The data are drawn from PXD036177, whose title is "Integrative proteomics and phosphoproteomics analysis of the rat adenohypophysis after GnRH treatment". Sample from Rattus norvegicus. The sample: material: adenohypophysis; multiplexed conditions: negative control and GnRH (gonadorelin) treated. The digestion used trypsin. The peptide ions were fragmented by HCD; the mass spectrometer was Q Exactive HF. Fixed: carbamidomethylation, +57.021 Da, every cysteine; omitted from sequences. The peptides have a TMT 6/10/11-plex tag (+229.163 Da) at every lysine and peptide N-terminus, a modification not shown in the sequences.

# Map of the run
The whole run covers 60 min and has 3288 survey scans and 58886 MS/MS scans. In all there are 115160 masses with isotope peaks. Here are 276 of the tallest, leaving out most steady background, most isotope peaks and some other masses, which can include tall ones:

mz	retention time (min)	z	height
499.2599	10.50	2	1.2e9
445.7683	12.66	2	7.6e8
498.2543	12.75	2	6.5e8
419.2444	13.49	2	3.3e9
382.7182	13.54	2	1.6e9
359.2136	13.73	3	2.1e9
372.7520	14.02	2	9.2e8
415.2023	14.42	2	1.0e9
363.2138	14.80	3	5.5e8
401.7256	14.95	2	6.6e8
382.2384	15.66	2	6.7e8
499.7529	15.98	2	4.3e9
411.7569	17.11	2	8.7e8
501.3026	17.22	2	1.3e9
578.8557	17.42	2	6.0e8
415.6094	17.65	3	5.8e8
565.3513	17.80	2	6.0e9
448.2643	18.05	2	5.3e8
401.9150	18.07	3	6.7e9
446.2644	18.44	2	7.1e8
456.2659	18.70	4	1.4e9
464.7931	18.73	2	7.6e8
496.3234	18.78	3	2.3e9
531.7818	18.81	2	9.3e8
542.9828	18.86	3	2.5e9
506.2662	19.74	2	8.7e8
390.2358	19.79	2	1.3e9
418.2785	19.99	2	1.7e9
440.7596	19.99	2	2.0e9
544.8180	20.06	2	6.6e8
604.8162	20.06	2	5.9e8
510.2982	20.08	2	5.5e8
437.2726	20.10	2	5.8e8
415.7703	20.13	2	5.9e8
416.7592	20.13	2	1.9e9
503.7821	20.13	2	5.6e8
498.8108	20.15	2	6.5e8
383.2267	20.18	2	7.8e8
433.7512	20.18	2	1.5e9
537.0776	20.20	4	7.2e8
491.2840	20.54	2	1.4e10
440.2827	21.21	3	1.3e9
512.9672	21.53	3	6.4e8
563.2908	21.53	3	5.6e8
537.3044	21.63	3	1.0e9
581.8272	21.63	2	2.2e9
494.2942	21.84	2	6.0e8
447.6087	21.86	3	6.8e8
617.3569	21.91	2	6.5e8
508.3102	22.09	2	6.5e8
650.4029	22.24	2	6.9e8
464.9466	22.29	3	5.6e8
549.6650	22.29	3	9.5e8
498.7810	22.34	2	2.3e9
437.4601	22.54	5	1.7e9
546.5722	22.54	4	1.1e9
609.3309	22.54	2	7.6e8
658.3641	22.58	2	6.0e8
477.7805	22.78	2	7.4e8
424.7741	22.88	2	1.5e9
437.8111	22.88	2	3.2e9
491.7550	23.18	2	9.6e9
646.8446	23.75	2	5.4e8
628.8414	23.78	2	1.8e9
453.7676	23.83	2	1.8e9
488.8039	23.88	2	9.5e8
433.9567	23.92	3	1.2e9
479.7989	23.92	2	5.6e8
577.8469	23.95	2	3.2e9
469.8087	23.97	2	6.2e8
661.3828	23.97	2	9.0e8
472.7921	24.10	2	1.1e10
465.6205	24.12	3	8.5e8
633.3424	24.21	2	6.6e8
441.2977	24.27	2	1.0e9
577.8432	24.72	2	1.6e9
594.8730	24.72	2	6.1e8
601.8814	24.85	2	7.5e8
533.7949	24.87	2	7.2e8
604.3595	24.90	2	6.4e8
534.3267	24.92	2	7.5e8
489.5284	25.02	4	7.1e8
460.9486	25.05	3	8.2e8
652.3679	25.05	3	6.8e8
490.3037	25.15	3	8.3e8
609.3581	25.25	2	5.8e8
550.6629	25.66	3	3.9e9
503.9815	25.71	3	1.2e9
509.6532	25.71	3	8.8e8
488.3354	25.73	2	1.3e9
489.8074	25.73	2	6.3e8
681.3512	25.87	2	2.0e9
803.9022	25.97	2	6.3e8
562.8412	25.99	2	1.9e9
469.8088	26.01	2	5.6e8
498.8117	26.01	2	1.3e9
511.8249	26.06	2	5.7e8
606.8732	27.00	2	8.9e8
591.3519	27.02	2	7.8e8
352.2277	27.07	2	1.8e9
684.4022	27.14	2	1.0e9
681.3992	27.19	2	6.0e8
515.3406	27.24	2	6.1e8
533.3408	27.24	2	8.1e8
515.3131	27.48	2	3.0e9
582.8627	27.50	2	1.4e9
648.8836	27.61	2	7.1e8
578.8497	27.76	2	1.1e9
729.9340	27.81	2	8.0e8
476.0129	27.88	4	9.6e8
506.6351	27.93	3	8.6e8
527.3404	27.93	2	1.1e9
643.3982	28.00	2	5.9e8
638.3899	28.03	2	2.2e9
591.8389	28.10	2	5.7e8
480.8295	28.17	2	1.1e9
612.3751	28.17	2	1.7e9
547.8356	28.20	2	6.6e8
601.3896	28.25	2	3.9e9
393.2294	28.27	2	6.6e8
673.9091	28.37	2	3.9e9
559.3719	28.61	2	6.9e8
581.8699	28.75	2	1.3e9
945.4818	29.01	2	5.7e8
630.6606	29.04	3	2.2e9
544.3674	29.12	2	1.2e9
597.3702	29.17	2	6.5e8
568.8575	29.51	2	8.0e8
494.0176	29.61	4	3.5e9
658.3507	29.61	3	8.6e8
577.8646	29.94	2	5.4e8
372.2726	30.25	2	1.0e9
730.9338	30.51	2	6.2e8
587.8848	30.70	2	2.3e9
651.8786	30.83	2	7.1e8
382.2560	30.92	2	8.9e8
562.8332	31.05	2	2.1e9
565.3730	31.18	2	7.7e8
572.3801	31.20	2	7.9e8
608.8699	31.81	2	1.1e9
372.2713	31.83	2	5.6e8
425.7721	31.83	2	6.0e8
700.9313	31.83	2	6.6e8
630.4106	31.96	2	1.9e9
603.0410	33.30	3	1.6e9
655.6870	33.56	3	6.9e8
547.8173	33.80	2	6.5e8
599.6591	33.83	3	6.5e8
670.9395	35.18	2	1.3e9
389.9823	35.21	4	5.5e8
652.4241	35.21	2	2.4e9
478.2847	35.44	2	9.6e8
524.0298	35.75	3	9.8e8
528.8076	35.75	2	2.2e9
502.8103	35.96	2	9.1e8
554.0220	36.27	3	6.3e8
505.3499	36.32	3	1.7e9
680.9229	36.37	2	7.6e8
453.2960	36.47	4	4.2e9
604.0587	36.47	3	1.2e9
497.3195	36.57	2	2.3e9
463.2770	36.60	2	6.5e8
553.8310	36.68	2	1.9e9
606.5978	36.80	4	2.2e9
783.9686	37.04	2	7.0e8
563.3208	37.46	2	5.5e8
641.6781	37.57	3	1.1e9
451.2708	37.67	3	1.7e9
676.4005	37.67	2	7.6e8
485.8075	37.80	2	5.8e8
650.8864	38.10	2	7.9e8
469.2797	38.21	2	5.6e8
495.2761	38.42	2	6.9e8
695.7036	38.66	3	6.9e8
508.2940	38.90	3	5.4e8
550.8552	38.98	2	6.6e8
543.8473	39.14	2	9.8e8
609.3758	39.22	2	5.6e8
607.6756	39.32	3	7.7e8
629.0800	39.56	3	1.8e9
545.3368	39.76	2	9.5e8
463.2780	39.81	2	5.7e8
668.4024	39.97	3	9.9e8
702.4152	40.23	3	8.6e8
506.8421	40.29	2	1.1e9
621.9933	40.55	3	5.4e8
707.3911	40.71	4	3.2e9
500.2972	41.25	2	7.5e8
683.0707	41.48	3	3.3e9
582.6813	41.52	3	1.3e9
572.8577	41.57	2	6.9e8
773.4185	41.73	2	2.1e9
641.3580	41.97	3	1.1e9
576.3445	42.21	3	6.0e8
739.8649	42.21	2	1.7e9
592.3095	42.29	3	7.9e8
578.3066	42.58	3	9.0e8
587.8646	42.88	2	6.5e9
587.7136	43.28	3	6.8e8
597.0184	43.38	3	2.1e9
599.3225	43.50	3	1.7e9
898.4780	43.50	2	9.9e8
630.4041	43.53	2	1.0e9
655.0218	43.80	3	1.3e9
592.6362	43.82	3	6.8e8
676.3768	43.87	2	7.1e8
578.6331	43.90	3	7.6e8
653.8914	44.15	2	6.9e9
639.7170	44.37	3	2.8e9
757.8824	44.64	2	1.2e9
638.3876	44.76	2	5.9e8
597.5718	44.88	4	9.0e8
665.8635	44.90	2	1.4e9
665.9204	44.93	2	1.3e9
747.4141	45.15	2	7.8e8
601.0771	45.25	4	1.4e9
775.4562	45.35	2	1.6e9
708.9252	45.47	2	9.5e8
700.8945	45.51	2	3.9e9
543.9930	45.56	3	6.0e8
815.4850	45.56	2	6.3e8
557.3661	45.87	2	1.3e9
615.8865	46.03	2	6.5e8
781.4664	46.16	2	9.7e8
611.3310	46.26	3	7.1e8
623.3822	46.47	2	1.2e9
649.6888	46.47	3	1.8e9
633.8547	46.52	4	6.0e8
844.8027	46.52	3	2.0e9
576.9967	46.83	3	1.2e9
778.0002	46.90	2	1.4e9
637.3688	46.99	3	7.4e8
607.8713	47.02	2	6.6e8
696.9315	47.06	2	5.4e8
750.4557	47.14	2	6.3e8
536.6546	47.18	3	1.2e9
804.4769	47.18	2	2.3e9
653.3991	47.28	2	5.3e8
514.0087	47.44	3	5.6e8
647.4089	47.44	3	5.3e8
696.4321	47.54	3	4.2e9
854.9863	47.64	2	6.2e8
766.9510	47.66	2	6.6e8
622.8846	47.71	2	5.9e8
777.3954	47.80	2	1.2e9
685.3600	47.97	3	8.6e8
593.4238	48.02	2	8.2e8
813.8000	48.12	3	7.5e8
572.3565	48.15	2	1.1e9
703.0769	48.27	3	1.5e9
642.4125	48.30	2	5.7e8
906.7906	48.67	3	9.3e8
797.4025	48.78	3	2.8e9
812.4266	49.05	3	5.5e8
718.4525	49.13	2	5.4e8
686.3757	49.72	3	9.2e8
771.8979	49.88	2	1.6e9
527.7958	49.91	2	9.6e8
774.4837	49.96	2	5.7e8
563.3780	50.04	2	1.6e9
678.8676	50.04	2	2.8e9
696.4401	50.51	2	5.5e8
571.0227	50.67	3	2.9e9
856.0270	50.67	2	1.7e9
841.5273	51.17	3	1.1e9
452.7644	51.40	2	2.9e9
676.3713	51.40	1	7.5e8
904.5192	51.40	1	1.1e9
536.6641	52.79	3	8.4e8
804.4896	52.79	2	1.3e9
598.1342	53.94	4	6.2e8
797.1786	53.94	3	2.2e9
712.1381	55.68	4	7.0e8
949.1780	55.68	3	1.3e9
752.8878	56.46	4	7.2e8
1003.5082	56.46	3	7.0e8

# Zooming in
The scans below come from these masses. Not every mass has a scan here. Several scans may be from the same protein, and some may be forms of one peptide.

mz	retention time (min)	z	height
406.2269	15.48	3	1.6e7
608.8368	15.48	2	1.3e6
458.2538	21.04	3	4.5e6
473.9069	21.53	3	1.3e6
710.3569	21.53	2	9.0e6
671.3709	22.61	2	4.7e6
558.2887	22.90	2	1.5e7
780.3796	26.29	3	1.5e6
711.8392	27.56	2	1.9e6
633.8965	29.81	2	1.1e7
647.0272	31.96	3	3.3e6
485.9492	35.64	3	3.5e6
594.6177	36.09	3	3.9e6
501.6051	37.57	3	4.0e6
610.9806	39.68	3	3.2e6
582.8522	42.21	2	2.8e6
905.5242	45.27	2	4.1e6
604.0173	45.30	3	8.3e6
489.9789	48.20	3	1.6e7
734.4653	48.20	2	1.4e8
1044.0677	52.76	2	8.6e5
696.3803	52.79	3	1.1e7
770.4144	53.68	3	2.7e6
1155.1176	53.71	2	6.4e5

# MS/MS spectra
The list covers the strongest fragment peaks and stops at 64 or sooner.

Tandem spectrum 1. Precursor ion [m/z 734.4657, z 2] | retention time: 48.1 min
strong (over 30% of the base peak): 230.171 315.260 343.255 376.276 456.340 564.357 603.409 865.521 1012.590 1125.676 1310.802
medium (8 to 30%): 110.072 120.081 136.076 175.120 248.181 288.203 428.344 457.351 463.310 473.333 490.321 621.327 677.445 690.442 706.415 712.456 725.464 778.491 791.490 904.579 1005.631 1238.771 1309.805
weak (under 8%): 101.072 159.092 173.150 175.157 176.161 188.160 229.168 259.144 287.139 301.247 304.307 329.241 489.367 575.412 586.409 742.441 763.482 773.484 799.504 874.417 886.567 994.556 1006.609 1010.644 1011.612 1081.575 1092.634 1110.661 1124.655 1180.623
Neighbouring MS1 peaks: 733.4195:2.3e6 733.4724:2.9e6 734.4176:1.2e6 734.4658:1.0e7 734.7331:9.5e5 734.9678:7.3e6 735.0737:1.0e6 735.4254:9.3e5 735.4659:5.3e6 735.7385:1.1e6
Ion assignments: 376.276 y1 +K, 463.310 y2 +S, 564.357 y3 +T, 677.445 y4 +I, 778.491 y5 +T, 865.521 y6 +S, 1012.590 y7 +F, 1125.676 y8 +I, 343.255 b1 +L, 456.340 b2 +I, 603.409 b3 +F, 690.442 b4 +S, 791.490 b5 +T, 904.579 b6 +I, 1005.631 b7 +T, 773.484 b5-18, 886.567 b6-18, 315.260 a1, 428.344 a2, 575.412 a3, 725.464 precursor-18^2, 120.081 immonium F, 230.171 whole tag
ID: LIFSTITSK, confident

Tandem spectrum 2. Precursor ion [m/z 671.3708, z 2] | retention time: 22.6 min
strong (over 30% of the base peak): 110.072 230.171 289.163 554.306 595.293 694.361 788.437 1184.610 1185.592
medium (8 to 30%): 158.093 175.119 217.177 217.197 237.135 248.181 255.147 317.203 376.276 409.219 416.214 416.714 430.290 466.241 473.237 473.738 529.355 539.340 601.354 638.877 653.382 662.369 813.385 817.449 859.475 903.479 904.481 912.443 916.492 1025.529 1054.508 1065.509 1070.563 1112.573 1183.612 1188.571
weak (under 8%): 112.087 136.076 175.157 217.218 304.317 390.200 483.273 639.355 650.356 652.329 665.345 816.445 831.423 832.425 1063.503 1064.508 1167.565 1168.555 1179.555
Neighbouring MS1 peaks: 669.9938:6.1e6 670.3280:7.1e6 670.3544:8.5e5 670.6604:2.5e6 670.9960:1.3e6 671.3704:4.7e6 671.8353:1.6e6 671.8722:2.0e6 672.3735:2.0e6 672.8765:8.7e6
Ion assignments: 175.119 y1 +R, 483.273 y5, 554.306 y6 +A, 813.385 y9 +GSD, 912.443 y10 +V, 1025.529 y11 +L, 317.203 b1 +S, 430.290 b2 +L, 529.355 b3 +V, 788.437 b6 +GSD, 859.475 b7 +A, 916.492 b8 +G, 1070.563 b10 +PG, 158.093 y1-17, 255.147 y2-17, 409.219 y4-17, 466.241 y5-17, 662.369 precursor-18^2, 112.087 immonium R-17, 230.171 whole tag
ID: SLVGSDAGPGPR, confident
Probable co-eluting peptide: YSDVHNCSYNYK (3+), giving 376.276 y1, 539.340 y2, 595.293 b3, 653.382 y3, 694.361 b4, 816.445 y4, 831.423 b5, 903.479 y5

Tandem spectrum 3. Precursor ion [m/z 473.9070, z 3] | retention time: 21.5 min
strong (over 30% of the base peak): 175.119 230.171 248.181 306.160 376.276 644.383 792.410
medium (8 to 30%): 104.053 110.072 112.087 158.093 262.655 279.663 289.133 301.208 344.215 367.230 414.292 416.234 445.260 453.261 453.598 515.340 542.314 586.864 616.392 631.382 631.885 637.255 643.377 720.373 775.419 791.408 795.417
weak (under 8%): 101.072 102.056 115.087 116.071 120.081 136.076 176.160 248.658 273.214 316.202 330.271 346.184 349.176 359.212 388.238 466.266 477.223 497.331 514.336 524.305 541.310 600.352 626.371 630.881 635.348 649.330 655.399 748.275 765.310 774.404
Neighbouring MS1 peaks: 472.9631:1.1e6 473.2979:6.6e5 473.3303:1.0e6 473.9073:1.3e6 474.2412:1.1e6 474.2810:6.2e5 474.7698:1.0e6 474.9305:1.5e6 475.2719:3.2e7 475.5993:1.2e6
Ion assignments: 175.119 y1 +R, 346.184 y3 +GN, 477.223 y4 +M, 637.255 y5 +C, 765.310 y6 +Q, 344.215 b1 +N, 542.314 b3 +PT, 655.399 b4 +L, 158.093 y1-17, 524.305 b3-18, 101.072 immonium Q, 104.053 immonium M, 112.087 immonium R-17, 230.171 whole tag
ID: NPTLQCMGNR, confident

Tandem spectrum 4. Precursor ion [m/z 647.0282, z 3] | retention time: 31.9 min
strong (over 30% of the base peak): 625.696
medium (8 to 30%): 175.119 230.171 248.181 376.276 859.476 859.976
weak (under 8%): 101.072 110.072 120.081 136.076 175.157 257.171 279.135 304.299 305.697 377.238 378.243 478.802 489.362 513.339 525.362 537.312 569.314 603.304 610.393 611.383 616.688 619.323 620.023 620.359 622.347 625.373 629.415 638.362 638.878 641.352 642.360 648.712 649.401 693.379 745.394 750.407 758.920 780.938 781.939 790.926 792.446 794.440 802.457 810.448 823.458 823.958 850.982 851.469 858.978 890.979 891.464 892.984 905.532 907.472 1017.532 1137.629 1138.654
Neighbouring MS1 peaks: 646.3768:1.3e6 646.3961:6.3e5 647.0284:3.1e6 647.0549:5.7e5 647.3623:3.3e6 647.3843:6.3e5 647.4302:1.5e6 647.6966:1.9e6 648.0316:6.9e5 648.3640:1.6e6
Ion assignments: 376.276 y1 +K, 513.339 y2 +H, 257.171 y2^2, 610.393 y3 +P, 305.697 y3^2, 622.347 b3 +TQY, 693.379 b4 +A, 792.446 b5 +V, 905.532 b6 +L, 641.352 precursor-17^3, 101.072 immonium Q, 110.072 immonium H, 136.076 immonium Y, 230.171 whole tag
ID: TQYAVLYM(ox)NPHK, probable

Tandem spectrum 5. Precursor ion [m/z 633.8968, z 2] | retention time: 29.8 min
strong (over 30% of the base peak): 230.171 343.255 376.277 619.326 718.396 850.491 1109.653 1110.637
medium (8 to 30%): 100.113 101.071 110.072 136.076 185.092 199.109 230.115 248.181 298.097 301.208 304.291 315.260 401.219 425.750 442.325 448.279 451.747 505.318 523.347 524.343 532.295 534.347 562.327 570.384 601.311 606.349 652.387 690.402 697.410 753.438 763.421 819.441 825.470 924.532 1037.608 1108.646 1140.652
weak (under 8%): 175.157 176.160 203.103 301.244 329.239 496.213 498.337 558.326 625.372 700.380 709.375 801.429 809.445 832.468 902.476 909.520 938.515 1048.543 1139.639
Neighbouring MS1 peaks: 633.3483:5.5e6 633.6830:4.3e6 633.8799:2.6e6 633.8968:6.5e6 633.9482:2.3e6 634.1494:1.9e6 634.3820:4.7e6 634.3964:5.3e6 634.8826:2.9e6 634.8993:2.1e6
Ion assignments: 376.277 y1 +K, 534.347 y3 +GT, 697.410 y4 +Y, 825.470 y5 +Q, 924.532 y6 +V, 343.255 b1 +I, 442.325 b2 +V, 570.384 b3 +Q, 315.260 a1, 101.071 immonium Q, 136.076 immonium Y, 230.171 whole tag
ID: IVQYGTK, confident

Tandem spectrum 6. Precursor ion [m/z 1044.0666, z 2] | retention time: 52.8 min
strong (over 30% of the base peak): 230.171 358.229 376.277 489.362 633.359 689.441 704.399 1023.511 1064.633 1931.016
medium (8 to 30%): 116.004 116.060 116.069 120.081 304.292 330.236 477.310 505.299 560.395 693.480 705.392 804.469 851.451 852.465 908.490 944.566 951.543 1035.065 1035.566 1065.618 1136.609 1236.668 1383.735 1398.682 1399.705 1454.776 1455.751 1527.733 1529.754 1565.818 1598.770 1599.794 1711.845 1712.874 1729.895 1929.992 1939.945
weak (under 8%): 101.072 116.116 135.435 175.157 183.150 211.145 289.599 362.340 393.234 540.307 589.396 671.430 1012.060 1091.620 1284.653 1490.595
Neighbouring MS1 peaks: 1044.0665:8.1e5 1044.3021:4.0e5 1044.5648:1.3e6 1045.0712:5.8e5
Ion assignments: 376.277 y1 +K, 489.362 y2 +I, 560.395 y3 +A, 689.441 y4 +E, 804.469 y5 +D, 951.543 y6 +F, 1064.633 y7 +L, 1236.668 y9 +GD, 1383.735 y10 +F, 1454.776 y11 +A, 1729.895 y13 +FQ, 358.229 b1 +Q, 505.299 b2 +F, 633.359 b3 +Q, 704.399 b4 +A, 851.451 b5 +F, 908.490 b6 +G, 1023.511 b7 +D, 1136.609 b8 +L, 1398.682 b10 +FD, 1527.733 b11 +E, 1598.770 b12 +A, 1711.845 b13 +I, 671.430 y4-18, 1565.818 y12-17, 1712.874 y13-17, 330.236 a1, 477.310 a2, 1035.065 precursor-18^2, 1035.566 precursor-17^2, 101.072 immonium Q, 120.081 immonium F, 230.171 whole tag
ID: QFQAFGDLFDEAIK, confident

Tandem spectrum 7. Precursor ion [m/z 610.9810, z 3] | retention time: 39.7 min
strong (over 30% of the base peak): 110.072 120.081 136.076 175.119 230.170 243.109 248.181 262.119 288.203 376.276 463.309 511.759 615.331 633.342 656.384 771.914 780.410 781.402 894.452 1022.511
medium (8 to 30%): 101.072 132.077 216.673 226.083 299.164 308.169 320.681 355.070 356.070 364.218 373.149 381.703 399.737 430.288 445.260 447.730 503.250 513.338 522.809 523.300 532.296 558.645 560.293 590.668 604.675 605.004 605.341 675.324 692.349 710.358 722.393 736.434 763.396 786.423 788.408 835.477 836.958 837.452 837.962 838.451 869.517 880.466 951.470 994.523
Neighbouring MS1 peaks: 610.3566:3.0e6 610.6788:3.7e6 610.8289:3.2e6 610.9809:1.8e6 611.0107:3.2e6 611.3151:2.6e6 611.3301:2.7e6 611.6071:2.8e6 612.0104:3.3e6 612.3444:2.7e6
Ion assignments: 175.119 y1 +R, 560.293 y4 +THF, 675.324 y5 +D, 788.408 y6 +L, 951.470 y7 +Y, 710.358 b4, 781.402 b5 +A, 880.466 b6 +V, 692.349 b4-18, 110.072 immonium H, 120.081 immonium F, 136.076 immonium Y, 230.170 whole tag
ID: YESTAVYLDTHFR, confident

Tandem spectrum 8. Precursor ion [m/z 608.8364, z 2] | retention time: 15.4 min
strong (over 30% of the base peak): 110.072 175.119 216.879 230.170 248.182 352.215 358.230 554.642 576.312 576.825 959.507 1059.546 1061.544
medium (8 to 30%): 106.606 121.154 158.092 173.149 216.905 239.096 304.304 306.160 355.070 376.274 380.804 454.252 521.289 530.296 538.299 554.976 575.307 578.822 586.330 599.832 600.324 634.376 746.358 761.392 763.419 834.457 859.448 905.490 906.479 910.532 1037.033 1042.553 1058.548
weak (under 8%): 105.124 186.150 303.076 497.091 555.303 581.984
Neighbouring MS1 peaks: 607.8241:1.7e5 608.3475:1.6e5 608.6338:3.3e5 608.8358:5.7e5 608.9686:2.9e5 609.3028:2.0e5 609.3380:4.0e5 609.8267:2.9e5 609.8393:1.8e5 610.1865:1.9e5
Ion assignments: 175.119 y1 +R, 454.252 y4 +AAH, 746.358 y6 +YE, 859.448 y7 +L, 358.230 b1 +Q, 634.376 b3 +LY, 763.419 b4 +E, 834.457 b5 +A, 905.490 b6 +A, 1042.553 b7 +H, 158.092 y1-17, 599.832 precursor-18^2, 600.324 precursor-17^2, 110.072 immonium H, 230.170 whole tag
ID: QLYEAAHR, confident

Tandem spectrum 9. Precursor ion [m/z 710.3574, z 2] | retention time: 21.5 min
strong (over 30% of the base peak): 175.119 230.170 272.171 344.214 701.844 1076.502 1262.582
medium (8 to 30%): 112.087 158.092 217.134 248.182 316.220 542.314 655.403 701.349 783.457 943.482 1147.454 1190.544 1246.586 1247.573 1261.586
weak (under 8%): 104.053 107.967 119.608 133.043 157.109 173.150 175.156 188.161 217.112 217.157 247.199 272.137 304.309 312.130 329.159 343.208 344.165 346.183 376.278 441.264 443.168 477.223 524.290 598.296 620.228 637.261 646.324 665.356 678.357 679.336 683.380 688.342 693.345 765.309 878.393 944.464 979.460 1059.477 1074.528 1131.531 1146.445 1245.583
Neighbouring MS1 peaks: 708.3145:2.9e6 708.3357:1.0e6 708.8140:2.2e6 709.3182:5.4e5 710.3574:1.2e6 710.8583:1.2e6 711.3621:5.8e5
Same neutral mass as scan 3, in a different charge state and at about the same time. Shared peaks include that scan's b1, b3, b4, y1, y3, y4, y5 and y6.
Ion assignments: 175.119 y1 +R, 346.183 y3 +GN, 477.223 y4 +M, 637.261 y5 +C, 765.309 y6 +Q, 878.393 y7 +L, 979.460 y8 +T, 1076.502 y9 +P, 344.214 b1 +N, 441.264 b2 +P, 542.314 b3 +T, 655.403 b4 +L, 783.457 b5 +Q, 943.482 b6 +C, 1074.528 b7 +M, 1131.531 b8 +G, 1245.583 b9 +N, 157.109 y1-18, 158.092 y1-17, 272.137 y2-17, 329.159 y3-17, 620.228 y5-17, 1059.477 y9-17, 316.220 a1, 701.349 precursor-18^2, 701.844 precursor-17^2, 104.053 immonium M, 112.087 immonium R-17, 133.043 immonium C(cam), 230.170 whole tag, 1246.586 b9 isotope
ID: NPTLQCMGNR, confident

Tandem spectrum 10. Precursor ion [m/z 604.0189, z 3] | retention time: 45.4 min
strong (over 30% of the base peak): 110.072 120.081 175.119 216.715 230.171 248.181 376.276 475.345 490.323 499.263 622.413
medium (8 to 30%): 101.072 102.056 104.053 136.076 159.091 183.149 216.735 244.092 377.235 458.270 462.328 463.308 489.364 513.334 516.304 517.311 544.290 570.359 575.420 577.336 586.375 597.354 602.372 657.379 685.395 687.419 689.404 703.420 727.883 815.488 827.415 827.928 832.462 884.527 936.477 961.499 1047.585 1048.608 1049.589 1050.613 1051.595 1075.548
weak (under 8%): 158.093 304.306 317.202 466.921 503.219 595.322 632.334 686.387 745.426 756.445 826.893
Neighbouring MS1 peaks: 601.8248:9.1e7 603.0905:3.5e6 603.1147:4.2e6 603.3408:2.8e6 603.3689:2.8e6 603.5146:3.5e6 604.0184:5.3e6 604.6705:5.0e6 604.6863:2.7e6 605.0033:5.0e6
Ion assignments: 376.276 y1 +K, 475.345 y2 +V, 622.413 y3 +F, 602.372 b4, 703.420 b5 +T, 832.462 b6 +E, 961.499 b7 +E, 1075.548 b8 +N, 102.056 immonium E, 120.081 immonium F, 230.171 whole tag
ID: ITSATEENIFVK, confident

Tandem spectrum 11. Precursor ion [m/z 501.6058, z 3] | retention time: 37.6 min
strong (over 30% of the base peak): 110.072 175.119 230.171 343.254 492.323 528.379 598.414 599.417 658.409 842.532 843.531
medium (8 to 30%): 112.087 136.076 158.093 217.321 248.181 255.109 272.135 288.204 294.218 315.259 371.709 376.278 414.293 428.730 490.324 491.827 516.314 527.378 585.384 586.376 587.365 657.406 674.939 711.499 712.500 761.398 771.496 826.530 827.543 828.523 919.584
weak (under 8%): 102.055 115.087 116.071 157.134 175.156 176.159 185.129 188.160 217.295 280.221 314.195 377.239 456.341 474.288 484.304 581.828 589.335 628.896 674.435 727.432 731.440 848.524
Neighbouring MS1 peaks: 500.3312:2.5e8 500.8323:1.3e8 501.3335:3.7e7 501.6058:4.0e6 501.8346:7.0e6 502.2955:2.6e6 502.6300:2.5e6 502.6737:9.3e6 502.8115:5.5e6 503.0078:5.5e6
Ion assignments: 175.119 y1 +R, 288.204 y2 +I, 516.314 y4 +VE, 761.398 y6 +NM, 377.239 b1 +F, 490.324 b2 +L, 314.195 b3^2 +H, 371.709 b4^2 +D, 428.730 b5^2 +N, 158.093 y1-17, 102.055 immonium E, 110.072 immonium H, 112.087 immonium R-17, 230.171 whole tag
ID: FLHDNMVEIR, confident
Probable co-eluting peptide: IALALNR (2+), giving 414.293 b2, 527.378 b3, 598.414 b4, 657.406 y6, 711.499 b5

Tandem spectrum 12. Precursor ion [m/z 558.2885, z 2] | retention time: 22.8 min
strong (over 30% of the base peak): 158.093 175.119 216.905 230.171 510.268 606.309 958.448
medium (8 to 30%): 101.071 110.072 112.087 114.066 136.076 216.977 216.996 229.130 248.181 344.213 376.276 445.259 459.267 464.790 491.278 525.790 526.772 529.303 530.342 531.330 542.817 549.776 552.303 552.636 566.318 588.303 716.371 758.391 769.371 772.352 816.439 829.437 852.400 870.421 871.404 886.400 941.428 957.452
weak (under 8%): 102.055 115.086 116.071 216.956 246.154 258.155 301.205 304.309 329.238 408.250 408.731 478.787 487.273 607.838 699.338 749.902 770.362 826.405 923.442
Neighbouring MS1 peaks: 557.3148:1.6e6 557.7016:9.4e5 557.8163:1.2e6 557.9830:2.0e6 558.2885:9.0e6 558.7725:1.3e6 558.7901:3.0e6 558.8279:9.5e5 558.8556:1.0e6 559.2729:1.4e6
Ion assignments: 175.119 y1 +R, 246.154 y2 +A, 510.268 y4 +YT, 344.213 b1 +N, 491.278 b2 +F, 606.309 b3 +D, 769.371 b4 +Y, 870.421 b5 +T, 158.093 y1-17, 229.130 y2-17, 588.303 b3-18, 923.442 b6-18, 549.776 precursor-17^2, 112.087 immonium R-17, 136.076 immonium Y, 230.171 whole tag
ID: NFDYTAR, confident

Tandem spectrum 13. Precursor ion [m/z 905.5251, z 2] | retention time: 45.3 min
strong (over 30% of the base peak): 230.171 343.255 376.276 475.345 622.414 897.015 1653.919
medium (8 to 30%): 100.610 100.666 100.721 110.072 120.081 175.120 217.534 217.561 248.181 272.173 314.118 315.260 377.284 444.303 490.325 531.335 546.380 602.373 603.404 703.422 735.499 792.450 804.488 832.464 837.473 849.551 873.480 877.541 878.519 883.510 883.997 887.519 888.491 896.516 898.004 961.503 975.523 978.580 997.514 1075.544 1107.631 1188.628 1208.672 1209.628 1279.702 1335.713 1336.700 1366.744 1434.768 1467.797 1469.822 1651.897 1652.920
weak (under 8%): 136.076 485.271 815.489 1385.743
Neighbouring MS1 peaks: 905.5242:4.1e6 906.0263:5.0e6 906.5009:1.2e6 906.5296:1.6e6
Same neutral mass as scan 10, at another charge and at about the same time. Recurring here: that scan's b4, b5, b6, b7, b8, y1, y2 and y3.
Ion assignments: 376.276 y1 +K, 475.345 y2 +V, 622.414 y3 +F, 735.499 y4 +I, 849.551 y5 +N, 978.580 y6 +E, 1107.631 y7 +E, 1208.672 y8 +T, 1279.702 y9 +A, 1366.744 y10 +S, 1467.797 y11 +T, 343.255 b1 +I, 444.303 b2 +T, 531.335 b3 +S, 602.373 b4 +A, 703.422 b5 +T, 832.464 b6 +E, 961.503 b7 +E, 1075.544 b8 +N, 1188.628 b9 +I, 1335.713 b10 +F, 1434.768 b11 +V, 315.260 a1, 896.516 precursor-18^2, 897.015 precursor-17^2, 120.081 immonium F, 230.171 whole tag
ID: ITSATEENIFVK, confident

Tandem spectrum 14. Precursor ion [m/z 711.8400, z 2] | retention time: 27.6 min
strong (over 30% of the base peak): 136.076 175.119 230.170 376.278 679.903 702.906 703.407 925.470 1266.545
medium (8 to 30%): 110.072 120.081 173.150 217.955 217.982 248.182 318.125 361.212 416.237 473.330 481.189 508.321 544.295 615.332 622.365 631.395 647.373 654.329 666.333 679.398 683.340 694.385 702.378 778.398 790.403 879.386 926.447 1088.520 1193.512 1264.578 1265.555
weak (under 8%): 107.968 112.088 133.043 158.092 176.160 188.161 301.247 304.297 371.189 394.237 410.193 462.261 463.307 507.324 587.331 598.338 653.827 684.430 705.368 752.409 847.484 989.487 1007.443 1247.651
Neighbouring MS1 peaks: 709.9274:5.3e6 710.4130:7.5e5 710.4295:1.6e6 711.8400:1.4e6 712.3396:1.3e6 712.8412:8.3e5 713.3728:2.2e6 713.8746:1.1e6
Ion assignments: 175.119 y1 +R, 879.386 y6, 1007.443 y7 +Q, 416.237 b2 +GE, 544.295 b3 +Q, 615.332 b4 +A, 778.398 b5 +Y, 925.470 b6 +F, 1088.520 b7 +Y, 158.092 y1-17, 318.125 y2-17, 481.189 y3-17, 112.088 immonium R-17, 120.081 immonium F, 133.043 immonium C(cam), 136.076 immonium Y, 230.170 whole tag
ID: GEQAYFYCR, confident

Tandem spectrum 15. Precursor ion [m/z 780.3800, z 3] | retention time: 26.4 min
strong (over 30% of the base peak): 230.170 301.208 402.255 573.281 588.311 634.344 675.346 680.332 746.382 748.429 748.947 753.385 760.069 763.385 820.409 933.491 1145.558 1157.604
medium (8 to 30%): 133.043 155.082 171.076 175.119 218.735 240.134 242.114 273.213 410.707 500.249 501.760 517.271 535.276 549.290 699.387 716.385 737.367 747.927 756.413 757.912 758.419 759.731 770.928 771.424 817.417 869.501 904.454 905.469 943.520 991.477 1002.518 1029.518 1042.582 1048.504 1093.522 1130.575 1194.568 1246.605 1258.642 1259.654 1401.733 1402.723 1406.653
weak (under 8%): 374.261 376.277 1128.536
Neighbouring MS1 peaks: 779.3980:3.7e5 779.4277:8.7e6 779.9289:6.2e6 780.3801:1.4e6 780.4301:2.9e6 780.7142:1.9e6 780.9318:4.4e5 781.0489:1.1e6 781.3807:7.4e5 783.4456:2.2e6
Ion assignments: 175.119 y1 +R, 588.311 y5, 675.346 y6 +S, 746.382 y7 +A, 817.417 y8 +A, 904.454 y9 +S, 991.477 y10 +S, 1048.504 y11 +G, 1145.558 y12 +P, 573.281 y12^2, 1246.605 y13 +T, 535.276 b3 +M(ox)SA, 634.344 b4 +V, 763.385 b5 +E, 820.409 b6 +G, 933.491 b7 +I, 1093.522 b8 +C, 1194.568 b9 +T, 1128.536 y12-17, 699.387 b5-64, 756.413 b6-64, 1130.575 b9-64, 155.082 PG internal, 242.114 PGS internal, 133.043 immonium C(cam), 230.170 whole tag
ID: M(ox)SAVEGICTPGSSAASPQTSR, confident

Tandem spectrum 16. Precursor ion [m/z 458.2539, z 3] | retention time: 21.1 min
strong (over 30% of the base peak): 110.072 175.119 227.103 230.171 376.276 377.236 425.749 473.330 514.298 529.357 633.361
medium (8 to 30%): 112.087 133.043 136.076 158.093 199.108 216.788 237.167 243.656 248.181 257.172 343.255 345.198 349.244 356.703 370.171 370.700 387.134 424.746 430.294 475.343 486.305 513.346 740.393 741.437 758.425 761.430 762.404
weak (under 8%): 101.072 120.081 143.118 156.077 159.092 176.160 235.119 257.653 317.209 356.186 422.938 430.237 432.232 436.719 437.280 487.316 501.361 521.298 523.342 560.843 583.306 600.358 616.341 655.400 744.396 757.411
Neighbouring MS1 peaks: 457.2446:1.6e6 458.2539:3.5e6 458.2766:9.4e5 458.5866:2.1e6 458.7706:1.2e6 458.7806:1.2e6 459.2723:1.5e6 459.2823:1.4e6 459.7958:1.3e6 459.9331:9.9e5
Ion assignments: 376.276 y1 +K, 473.330 y2 +P, 237.167 y2^2, 633.361 y3 +C, 762.404 y4 +E, 430.237 y5^2 +P, 377.236 b1 +F, 514.298 b2 +H, 257.653 b2^2, 740.393 b4 +PE, 370.700 b4^2, 616.341 y3-17, 744.396 y4-18, 349.244 a1, 486.305 a2, 199.108 PE-28 internal, 227.103 PE internal, 235.119 HP internal, 387.134 PEC internal, 110.072 immonium H, 120.081 immonium F, 133.043 immonium C(cam), 230.171 whole tag
ID: FHPECPK, confident

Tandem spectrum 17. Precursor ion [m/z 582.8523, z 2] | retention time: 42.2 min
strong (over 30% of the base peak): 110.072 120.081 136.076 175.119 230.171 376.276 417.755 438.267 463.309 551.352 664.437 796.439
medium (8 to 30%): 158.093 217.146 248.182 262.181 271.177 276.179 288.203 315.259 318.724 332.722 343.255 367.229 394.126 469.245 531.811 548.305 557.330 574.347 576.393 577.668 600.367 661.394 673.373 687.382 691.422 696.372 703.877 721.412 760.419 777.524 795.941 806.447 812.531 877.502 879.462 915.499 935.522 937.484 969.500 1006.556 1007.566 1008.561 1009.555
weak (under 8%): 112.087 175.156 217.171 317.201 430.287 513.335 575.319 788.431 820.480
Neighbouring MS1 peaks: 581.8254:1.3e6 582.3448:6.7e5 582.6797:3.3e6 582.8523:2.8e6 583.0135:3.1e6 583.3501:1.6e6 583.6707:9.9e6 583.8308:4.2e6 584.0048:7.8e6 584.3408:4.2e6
Ion assignments: 175.119 y1 +R, 288.203 y2 +L, 317.201 b1 +S, 430.287 b2 +I, 574.347 b4 +SG, 721.412 b5 +F, 820.480 b6 +V, 877.502 b7 +G, 158.093 y1-17, 271.177 y2-17, 112.087 immonium R-17, 120.081 immonium F, 230.171 whole tag
ID: SISGFVGLR, probable
Probable co-eluting peptide: HALIIYDDLSK (3+), giving 376.276 y1, 438.267 b2, 463.309 y2, 551.352 b3, 576.393 y3, 664.437 b4, 691.422 y4, 777.524 b5, 806.447 y5

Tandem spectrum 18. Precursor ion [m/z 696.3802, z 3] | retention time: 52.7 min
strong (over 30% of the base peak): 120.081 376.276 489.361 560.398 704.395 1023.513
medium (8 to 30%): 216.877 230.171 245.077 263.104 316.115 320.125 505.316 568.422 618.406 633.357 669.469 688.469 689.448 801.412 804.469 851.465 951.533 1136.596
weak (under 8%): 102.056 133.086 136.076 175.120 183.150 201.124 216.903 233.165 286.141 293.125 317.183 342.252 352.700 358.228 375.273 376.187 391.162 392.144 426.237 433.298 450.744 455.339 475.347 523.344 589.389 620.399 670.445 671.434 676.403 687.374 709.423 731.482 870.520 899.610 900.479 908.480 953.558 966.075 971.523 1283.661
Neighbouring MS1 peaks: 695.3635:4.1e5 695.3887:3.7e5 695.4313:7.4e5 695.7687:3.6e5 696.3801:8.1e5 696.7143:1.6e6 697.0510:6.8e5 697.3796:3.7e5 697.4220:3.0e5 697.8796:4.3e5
The same neutral mass as scan 6, in a different charge state and at about the same time. Shared peaks include that scan's b6, b7, b8, y1, y2, y3, y5 and y6.
Ion assignments: 376.276 y1 +K, 489.361 y2 +I, 560.398 y3 +A, 804.469 y5 +DE, 951.533 y6 +F, 358.228 b1 +Q, 633.357 b3 +FQ, 704.395 b4 +A, 851.465 b5 +F, 908.480 b6 +G, 1023.513 b7 +D, 1136.596 b8 +L, 1283.661 b9 +F, 671.434 y4-18, 687.374 b4-17, 676.403 a4, 245.077 DE internal, 263.104 FD internal, 286.141 GDL internal, 316.115 DEA internal, 320.125 FGD internal, 376.187 DLF internal, 391.162 AFGD internal, 392.144 FDE internal, 102.056 immonium E, 120.081 immonium F, 230.171 whole tag
ID: QFQAFGDLFDEAIK, confident

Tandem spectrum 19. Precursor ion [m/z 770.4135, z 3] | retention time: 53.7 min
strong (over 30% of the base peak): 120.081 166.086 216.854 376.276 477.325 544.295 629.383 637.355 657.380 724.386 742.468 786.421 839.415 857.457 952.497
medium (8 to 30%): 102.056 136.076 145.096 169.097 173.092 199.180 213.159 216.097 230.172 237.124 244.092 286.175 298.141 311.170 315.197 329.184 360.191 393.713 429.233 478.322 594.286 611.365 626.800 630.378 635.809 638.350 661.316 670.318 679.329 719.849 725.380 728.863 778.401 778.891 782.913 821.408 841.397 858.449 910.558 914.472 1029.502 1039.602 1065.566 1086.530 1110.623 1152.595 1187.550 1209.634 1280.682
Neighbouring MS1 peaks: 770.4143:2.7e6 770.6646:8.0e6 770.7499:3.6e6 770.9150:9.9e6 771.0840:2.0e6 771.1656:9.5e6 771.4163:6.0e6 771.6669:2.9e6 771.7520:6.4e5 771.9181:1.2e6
Ion assignments: 166.086 y1 +F, 237.124 y2 +A, 629.383 b4, 742.468 b5 +L, 910.558 b7 +PA, 1039.602 b8 +E, 102.056 immonium E, 120.081 immonium F, 136.076 immonium Y, 230.172 whole tag
ID: LQGTLPAEAQENTLYLTAF, probable

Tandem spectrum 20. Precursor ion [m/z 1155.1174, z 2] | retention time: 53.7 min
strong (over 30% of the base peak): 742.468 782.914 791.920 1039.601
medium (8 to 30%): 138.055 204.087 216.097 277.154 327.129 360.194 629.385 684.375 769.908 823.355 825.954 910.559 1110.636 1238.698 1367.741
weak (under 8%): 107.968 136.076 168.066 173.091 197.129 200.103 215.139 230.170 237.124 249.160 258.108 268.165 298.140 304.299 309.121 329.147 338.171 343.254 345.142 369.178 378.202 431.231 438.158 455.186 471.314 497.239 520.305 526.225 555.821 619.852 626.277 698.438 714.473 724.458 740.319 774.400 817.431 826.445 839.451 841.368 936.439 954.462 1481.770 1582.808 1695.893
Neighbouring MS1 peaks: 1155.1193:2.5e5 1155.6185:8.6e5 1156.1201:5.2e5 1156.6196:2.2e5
Same neutral mass as scan 19, at another charge and at about the same time. The peaks in common include scan 19's b4, b5, b7, b8 and y2.
Ion assignments: 237.124 y2 +AF, 338.171 y3 +T, 343.254 b1 +L, 471.314 b2 +Q, 629.385 b4 +GT, 742.468 b5 +L, 910.559 b7 +PA, 1039.601 b8 +E, 1110.636 b9 +A, 1238.698 b10 +Q, 1367.741 b11 +E, 1481.770 b12 +N, 724.458 b5-18, 714.473 a5, 173.091 TA internal, 197.129 TL-18 internal, 200.103 AQ internal, 215.139 TL internal, 216.097 NT internal, 249.160 LY-28 internal, 258.108 QE internal, 277.154 LY internal, 298.140 PAE internal, 327.129 ENT-18 internal, 329.147 EAQ internal, 345.142 ENT internal, 360.194 TLY-18 internal, 369.178 PAEA internal, 378.202 TLY internal, 497.239 PAEAQ internal, 626.277 PAEAQE internal, 136.076 immonium Y, 230.170 whole tag
ID: LQGTLPAEAQENTLYLTAF, confident

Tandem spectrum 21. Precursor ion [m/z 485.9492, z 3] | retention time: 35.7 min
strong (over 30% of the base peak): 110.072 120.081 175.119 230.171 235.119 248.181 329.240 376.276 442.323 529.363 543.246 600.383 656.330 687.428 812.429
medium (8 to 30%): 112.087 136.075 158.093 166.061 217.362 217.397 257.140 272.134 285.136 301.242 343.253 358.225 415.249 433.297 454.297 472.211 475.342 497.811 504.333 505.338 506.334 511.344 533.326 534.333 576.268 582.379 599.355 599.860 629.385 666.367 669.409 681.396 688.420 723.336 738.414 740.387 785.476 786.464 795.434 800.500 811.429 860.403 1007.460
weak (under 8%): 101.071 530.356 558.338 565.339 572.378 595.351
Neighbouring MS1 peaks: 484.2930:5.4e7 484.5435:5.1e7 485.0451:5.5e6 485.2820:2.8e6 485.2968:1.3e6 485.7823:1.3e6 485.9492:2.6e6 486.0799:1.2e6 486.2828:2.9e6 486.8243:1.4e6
Ion assignments: 175.119 y1 +R, 472.211 y3 +CH, 543.246 y4 +A, 656.330 y5 +L, 343.253 b1 +L, 442.323 b2 +V, 600.383 b4 +TG, 687.428 b5 +S, 800.500 b6 +L, 158.093 y1-17, 582.379 b4-18, 669.409 b5-18, 110.072 immonium H, 112.087 immonium R-17, 230.171 whole tag
ID: LVTGSLLACHR, confident

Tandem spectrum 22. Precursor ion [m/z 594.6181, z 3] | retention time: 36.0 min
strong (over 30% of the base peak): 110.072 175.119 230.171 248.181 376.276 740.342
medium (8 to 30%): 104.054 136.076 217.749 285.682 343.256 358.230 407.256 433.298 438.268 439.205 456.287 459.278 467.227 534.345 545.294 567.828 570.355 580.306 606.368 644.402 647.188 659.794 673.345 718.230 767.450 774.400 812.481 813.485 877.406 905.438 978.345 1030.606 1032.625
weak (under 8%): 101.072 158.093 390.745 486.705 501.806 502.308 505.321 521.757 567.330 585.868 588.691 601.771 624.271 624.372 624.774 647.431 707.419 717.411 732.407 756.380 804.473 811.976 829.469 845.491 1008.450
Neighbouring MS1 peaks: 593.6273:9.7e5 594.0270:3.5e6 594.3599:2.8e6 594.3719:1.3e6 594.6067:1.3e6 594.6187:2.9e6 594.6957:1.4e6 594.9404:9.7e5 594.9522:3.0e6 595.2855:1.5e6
Ion assignments: 175.119 y1 +R, 467.227 y3 +YE, 580.306 y4 +I, 740.342 y5 +C, 877.406 y6 +H, 439.205 y6^2, 1008.450 y7 +M, 545.294 b2 +WE, 673.345 b3 +Q, 774.400 b4 +T, 905.438 b5 +M, 521.757 b6^2 +H, 601.771 b7^2 +C, 158.093 y1-17, 101.072 immonium Q, 104.054 immonium M, 110.072 immonium H, 136.076 immonium Y, 230.171 whole tag
ID: WEQTMHCIYER, confident

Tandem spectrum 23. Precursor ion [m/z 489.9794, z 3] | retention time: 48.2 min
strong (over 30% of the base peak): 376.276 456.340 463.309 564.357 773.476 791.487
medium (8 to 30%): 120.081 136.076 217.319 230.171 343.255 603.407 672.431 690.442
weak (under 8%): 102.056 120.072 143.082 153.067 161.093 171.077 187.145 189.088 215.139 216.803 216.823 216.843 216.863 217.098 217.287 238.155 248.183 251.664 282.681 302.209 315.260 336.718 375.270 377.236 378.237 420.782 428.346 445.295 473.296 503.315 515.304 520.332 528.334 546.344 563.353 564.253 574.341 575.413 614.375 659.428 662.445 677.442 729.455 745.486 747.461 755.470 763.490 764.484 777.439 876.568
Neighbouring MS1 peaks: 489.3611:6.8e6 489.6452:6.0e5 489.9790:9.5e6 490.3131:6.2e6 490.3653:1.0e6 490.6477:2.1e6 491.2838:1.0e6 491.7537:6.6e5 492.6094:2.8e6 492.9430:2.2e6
The same neutral mass as scan 1, at another charge and at about the same time. The peaks in common include that scan's b2, b3, b4, b5, y1, y2, y3 and y4.
Ion assignments: 376.276 y1 +K, 463.309 y2 +S, 564.357 y3 +T, 282.681 y3^2, 677.442 y4 +I, 343.255 b1 +L, 456.340 b2 +I, 603.407 b3 +F, 690.442 b4 +S, 791.487 b5 +T, 445.295 y2-18, 546.344 y3-18, 659.428 y4-18, 672.431 b4-18, 773.476 b5-18, 315.260 a1, 428.346 a2, 575.413 a3, 662.445 a4, 763.490 a5, 161.093 ST-28 internal, 171.077 ST-18 internal, 187.145 TI-28 internal, 189.088 ST internal, 215.139 TI internal, 120.081 immonium F, 230.171 whole tag
ID: LIFSTITSK, confident

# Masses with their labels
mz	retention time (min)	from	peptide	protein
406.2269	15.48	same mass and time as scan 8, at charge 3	QLYEAAHR	Mcat
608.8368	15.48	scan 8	QLYEAAHR	Mcat
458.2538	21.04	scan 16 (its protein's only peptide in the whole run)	FHPECPK	Utp6 (rests on one peptide)
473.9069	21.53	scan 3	NPTLQCMGNR	Defb24
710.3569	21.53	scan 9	NPTLQCMGNR	Defb24
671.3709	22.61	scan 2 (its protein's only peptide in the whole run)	SLVGSDAGPGPR	C1qtnf4 (rests on one peptide)
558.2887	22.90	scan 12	NFDYTAR	Dhx29
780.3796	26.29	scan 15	M(ox)SAVEGICTPGSSAASPQTSR	C5
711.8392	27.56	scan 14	GEQAYFYCR	Defb24
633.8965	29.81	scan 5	IVQYGTK	C5
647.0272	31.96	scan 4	TQYAVLYM(ox)NPHK	Dhx29
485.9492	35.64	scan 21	LVTGSLLACHR	Usp24
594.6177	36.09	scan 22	WEQTMHCIYER	Mcat
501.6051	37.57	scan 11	FLHDNMVEIR	Lig3
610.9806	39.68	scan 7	YESTAVYLDTHFR	Znfx1
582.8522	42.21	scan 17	SISGFVGLR	Usp24
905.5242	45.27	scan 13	ITSATEENIFVK	C5
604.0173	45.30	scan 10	ITSATEENIFVK	C5
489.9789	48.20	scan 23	LIFSTITSK	Psmc4
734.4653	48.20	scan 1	LIFSTITSK	Psmc4
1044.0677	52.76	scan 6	QFQAFGDLFDEAIK	Trappc11
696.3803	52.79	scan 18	QFQAFGDLFDEAIK	Trappc11
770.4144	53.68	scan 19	LQGTLPAEAQENTLYLTAF	C5
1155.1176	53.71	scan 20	LQGTLPAEAQENTLYLTAF	C5

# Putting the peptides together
- Scans 3, 9 and 14: 2 peptides of DEFB24 (Defb24, Q32ZG8). These scans cover residues 22-31 and 41-49 of its 83 residues.
- Scans 4 and 12: 2 peptides of ATP-dependent RNA helicase DHX29 (Dhx29, D3ZHW0). These scans cover residues 364-370 and 833-844 of its 1366 residues.
- Scans 5, 10, 13, 15, 19 and 20: 4 peptides of Complement C5 (C5, P08650). These scans cover residues 509-515, 863-883, 1133-1151 and 1569-1580 of its 1681 residues.
- Scans 8 and 22: 2 peptides of Malonyl-CoA-acyl carrier protein transacylase (Mcat, D3ZPF2). These scans cover residues 86-93 and 323-333 of its 352 residues.
- Scans 17 and 21: 2 peptides of ubiquitinyl hydrolase 1 (Usp24, A0A8I6A2B7). These scans cover residues 688-698 and 1701-1709 of its 2637 residues.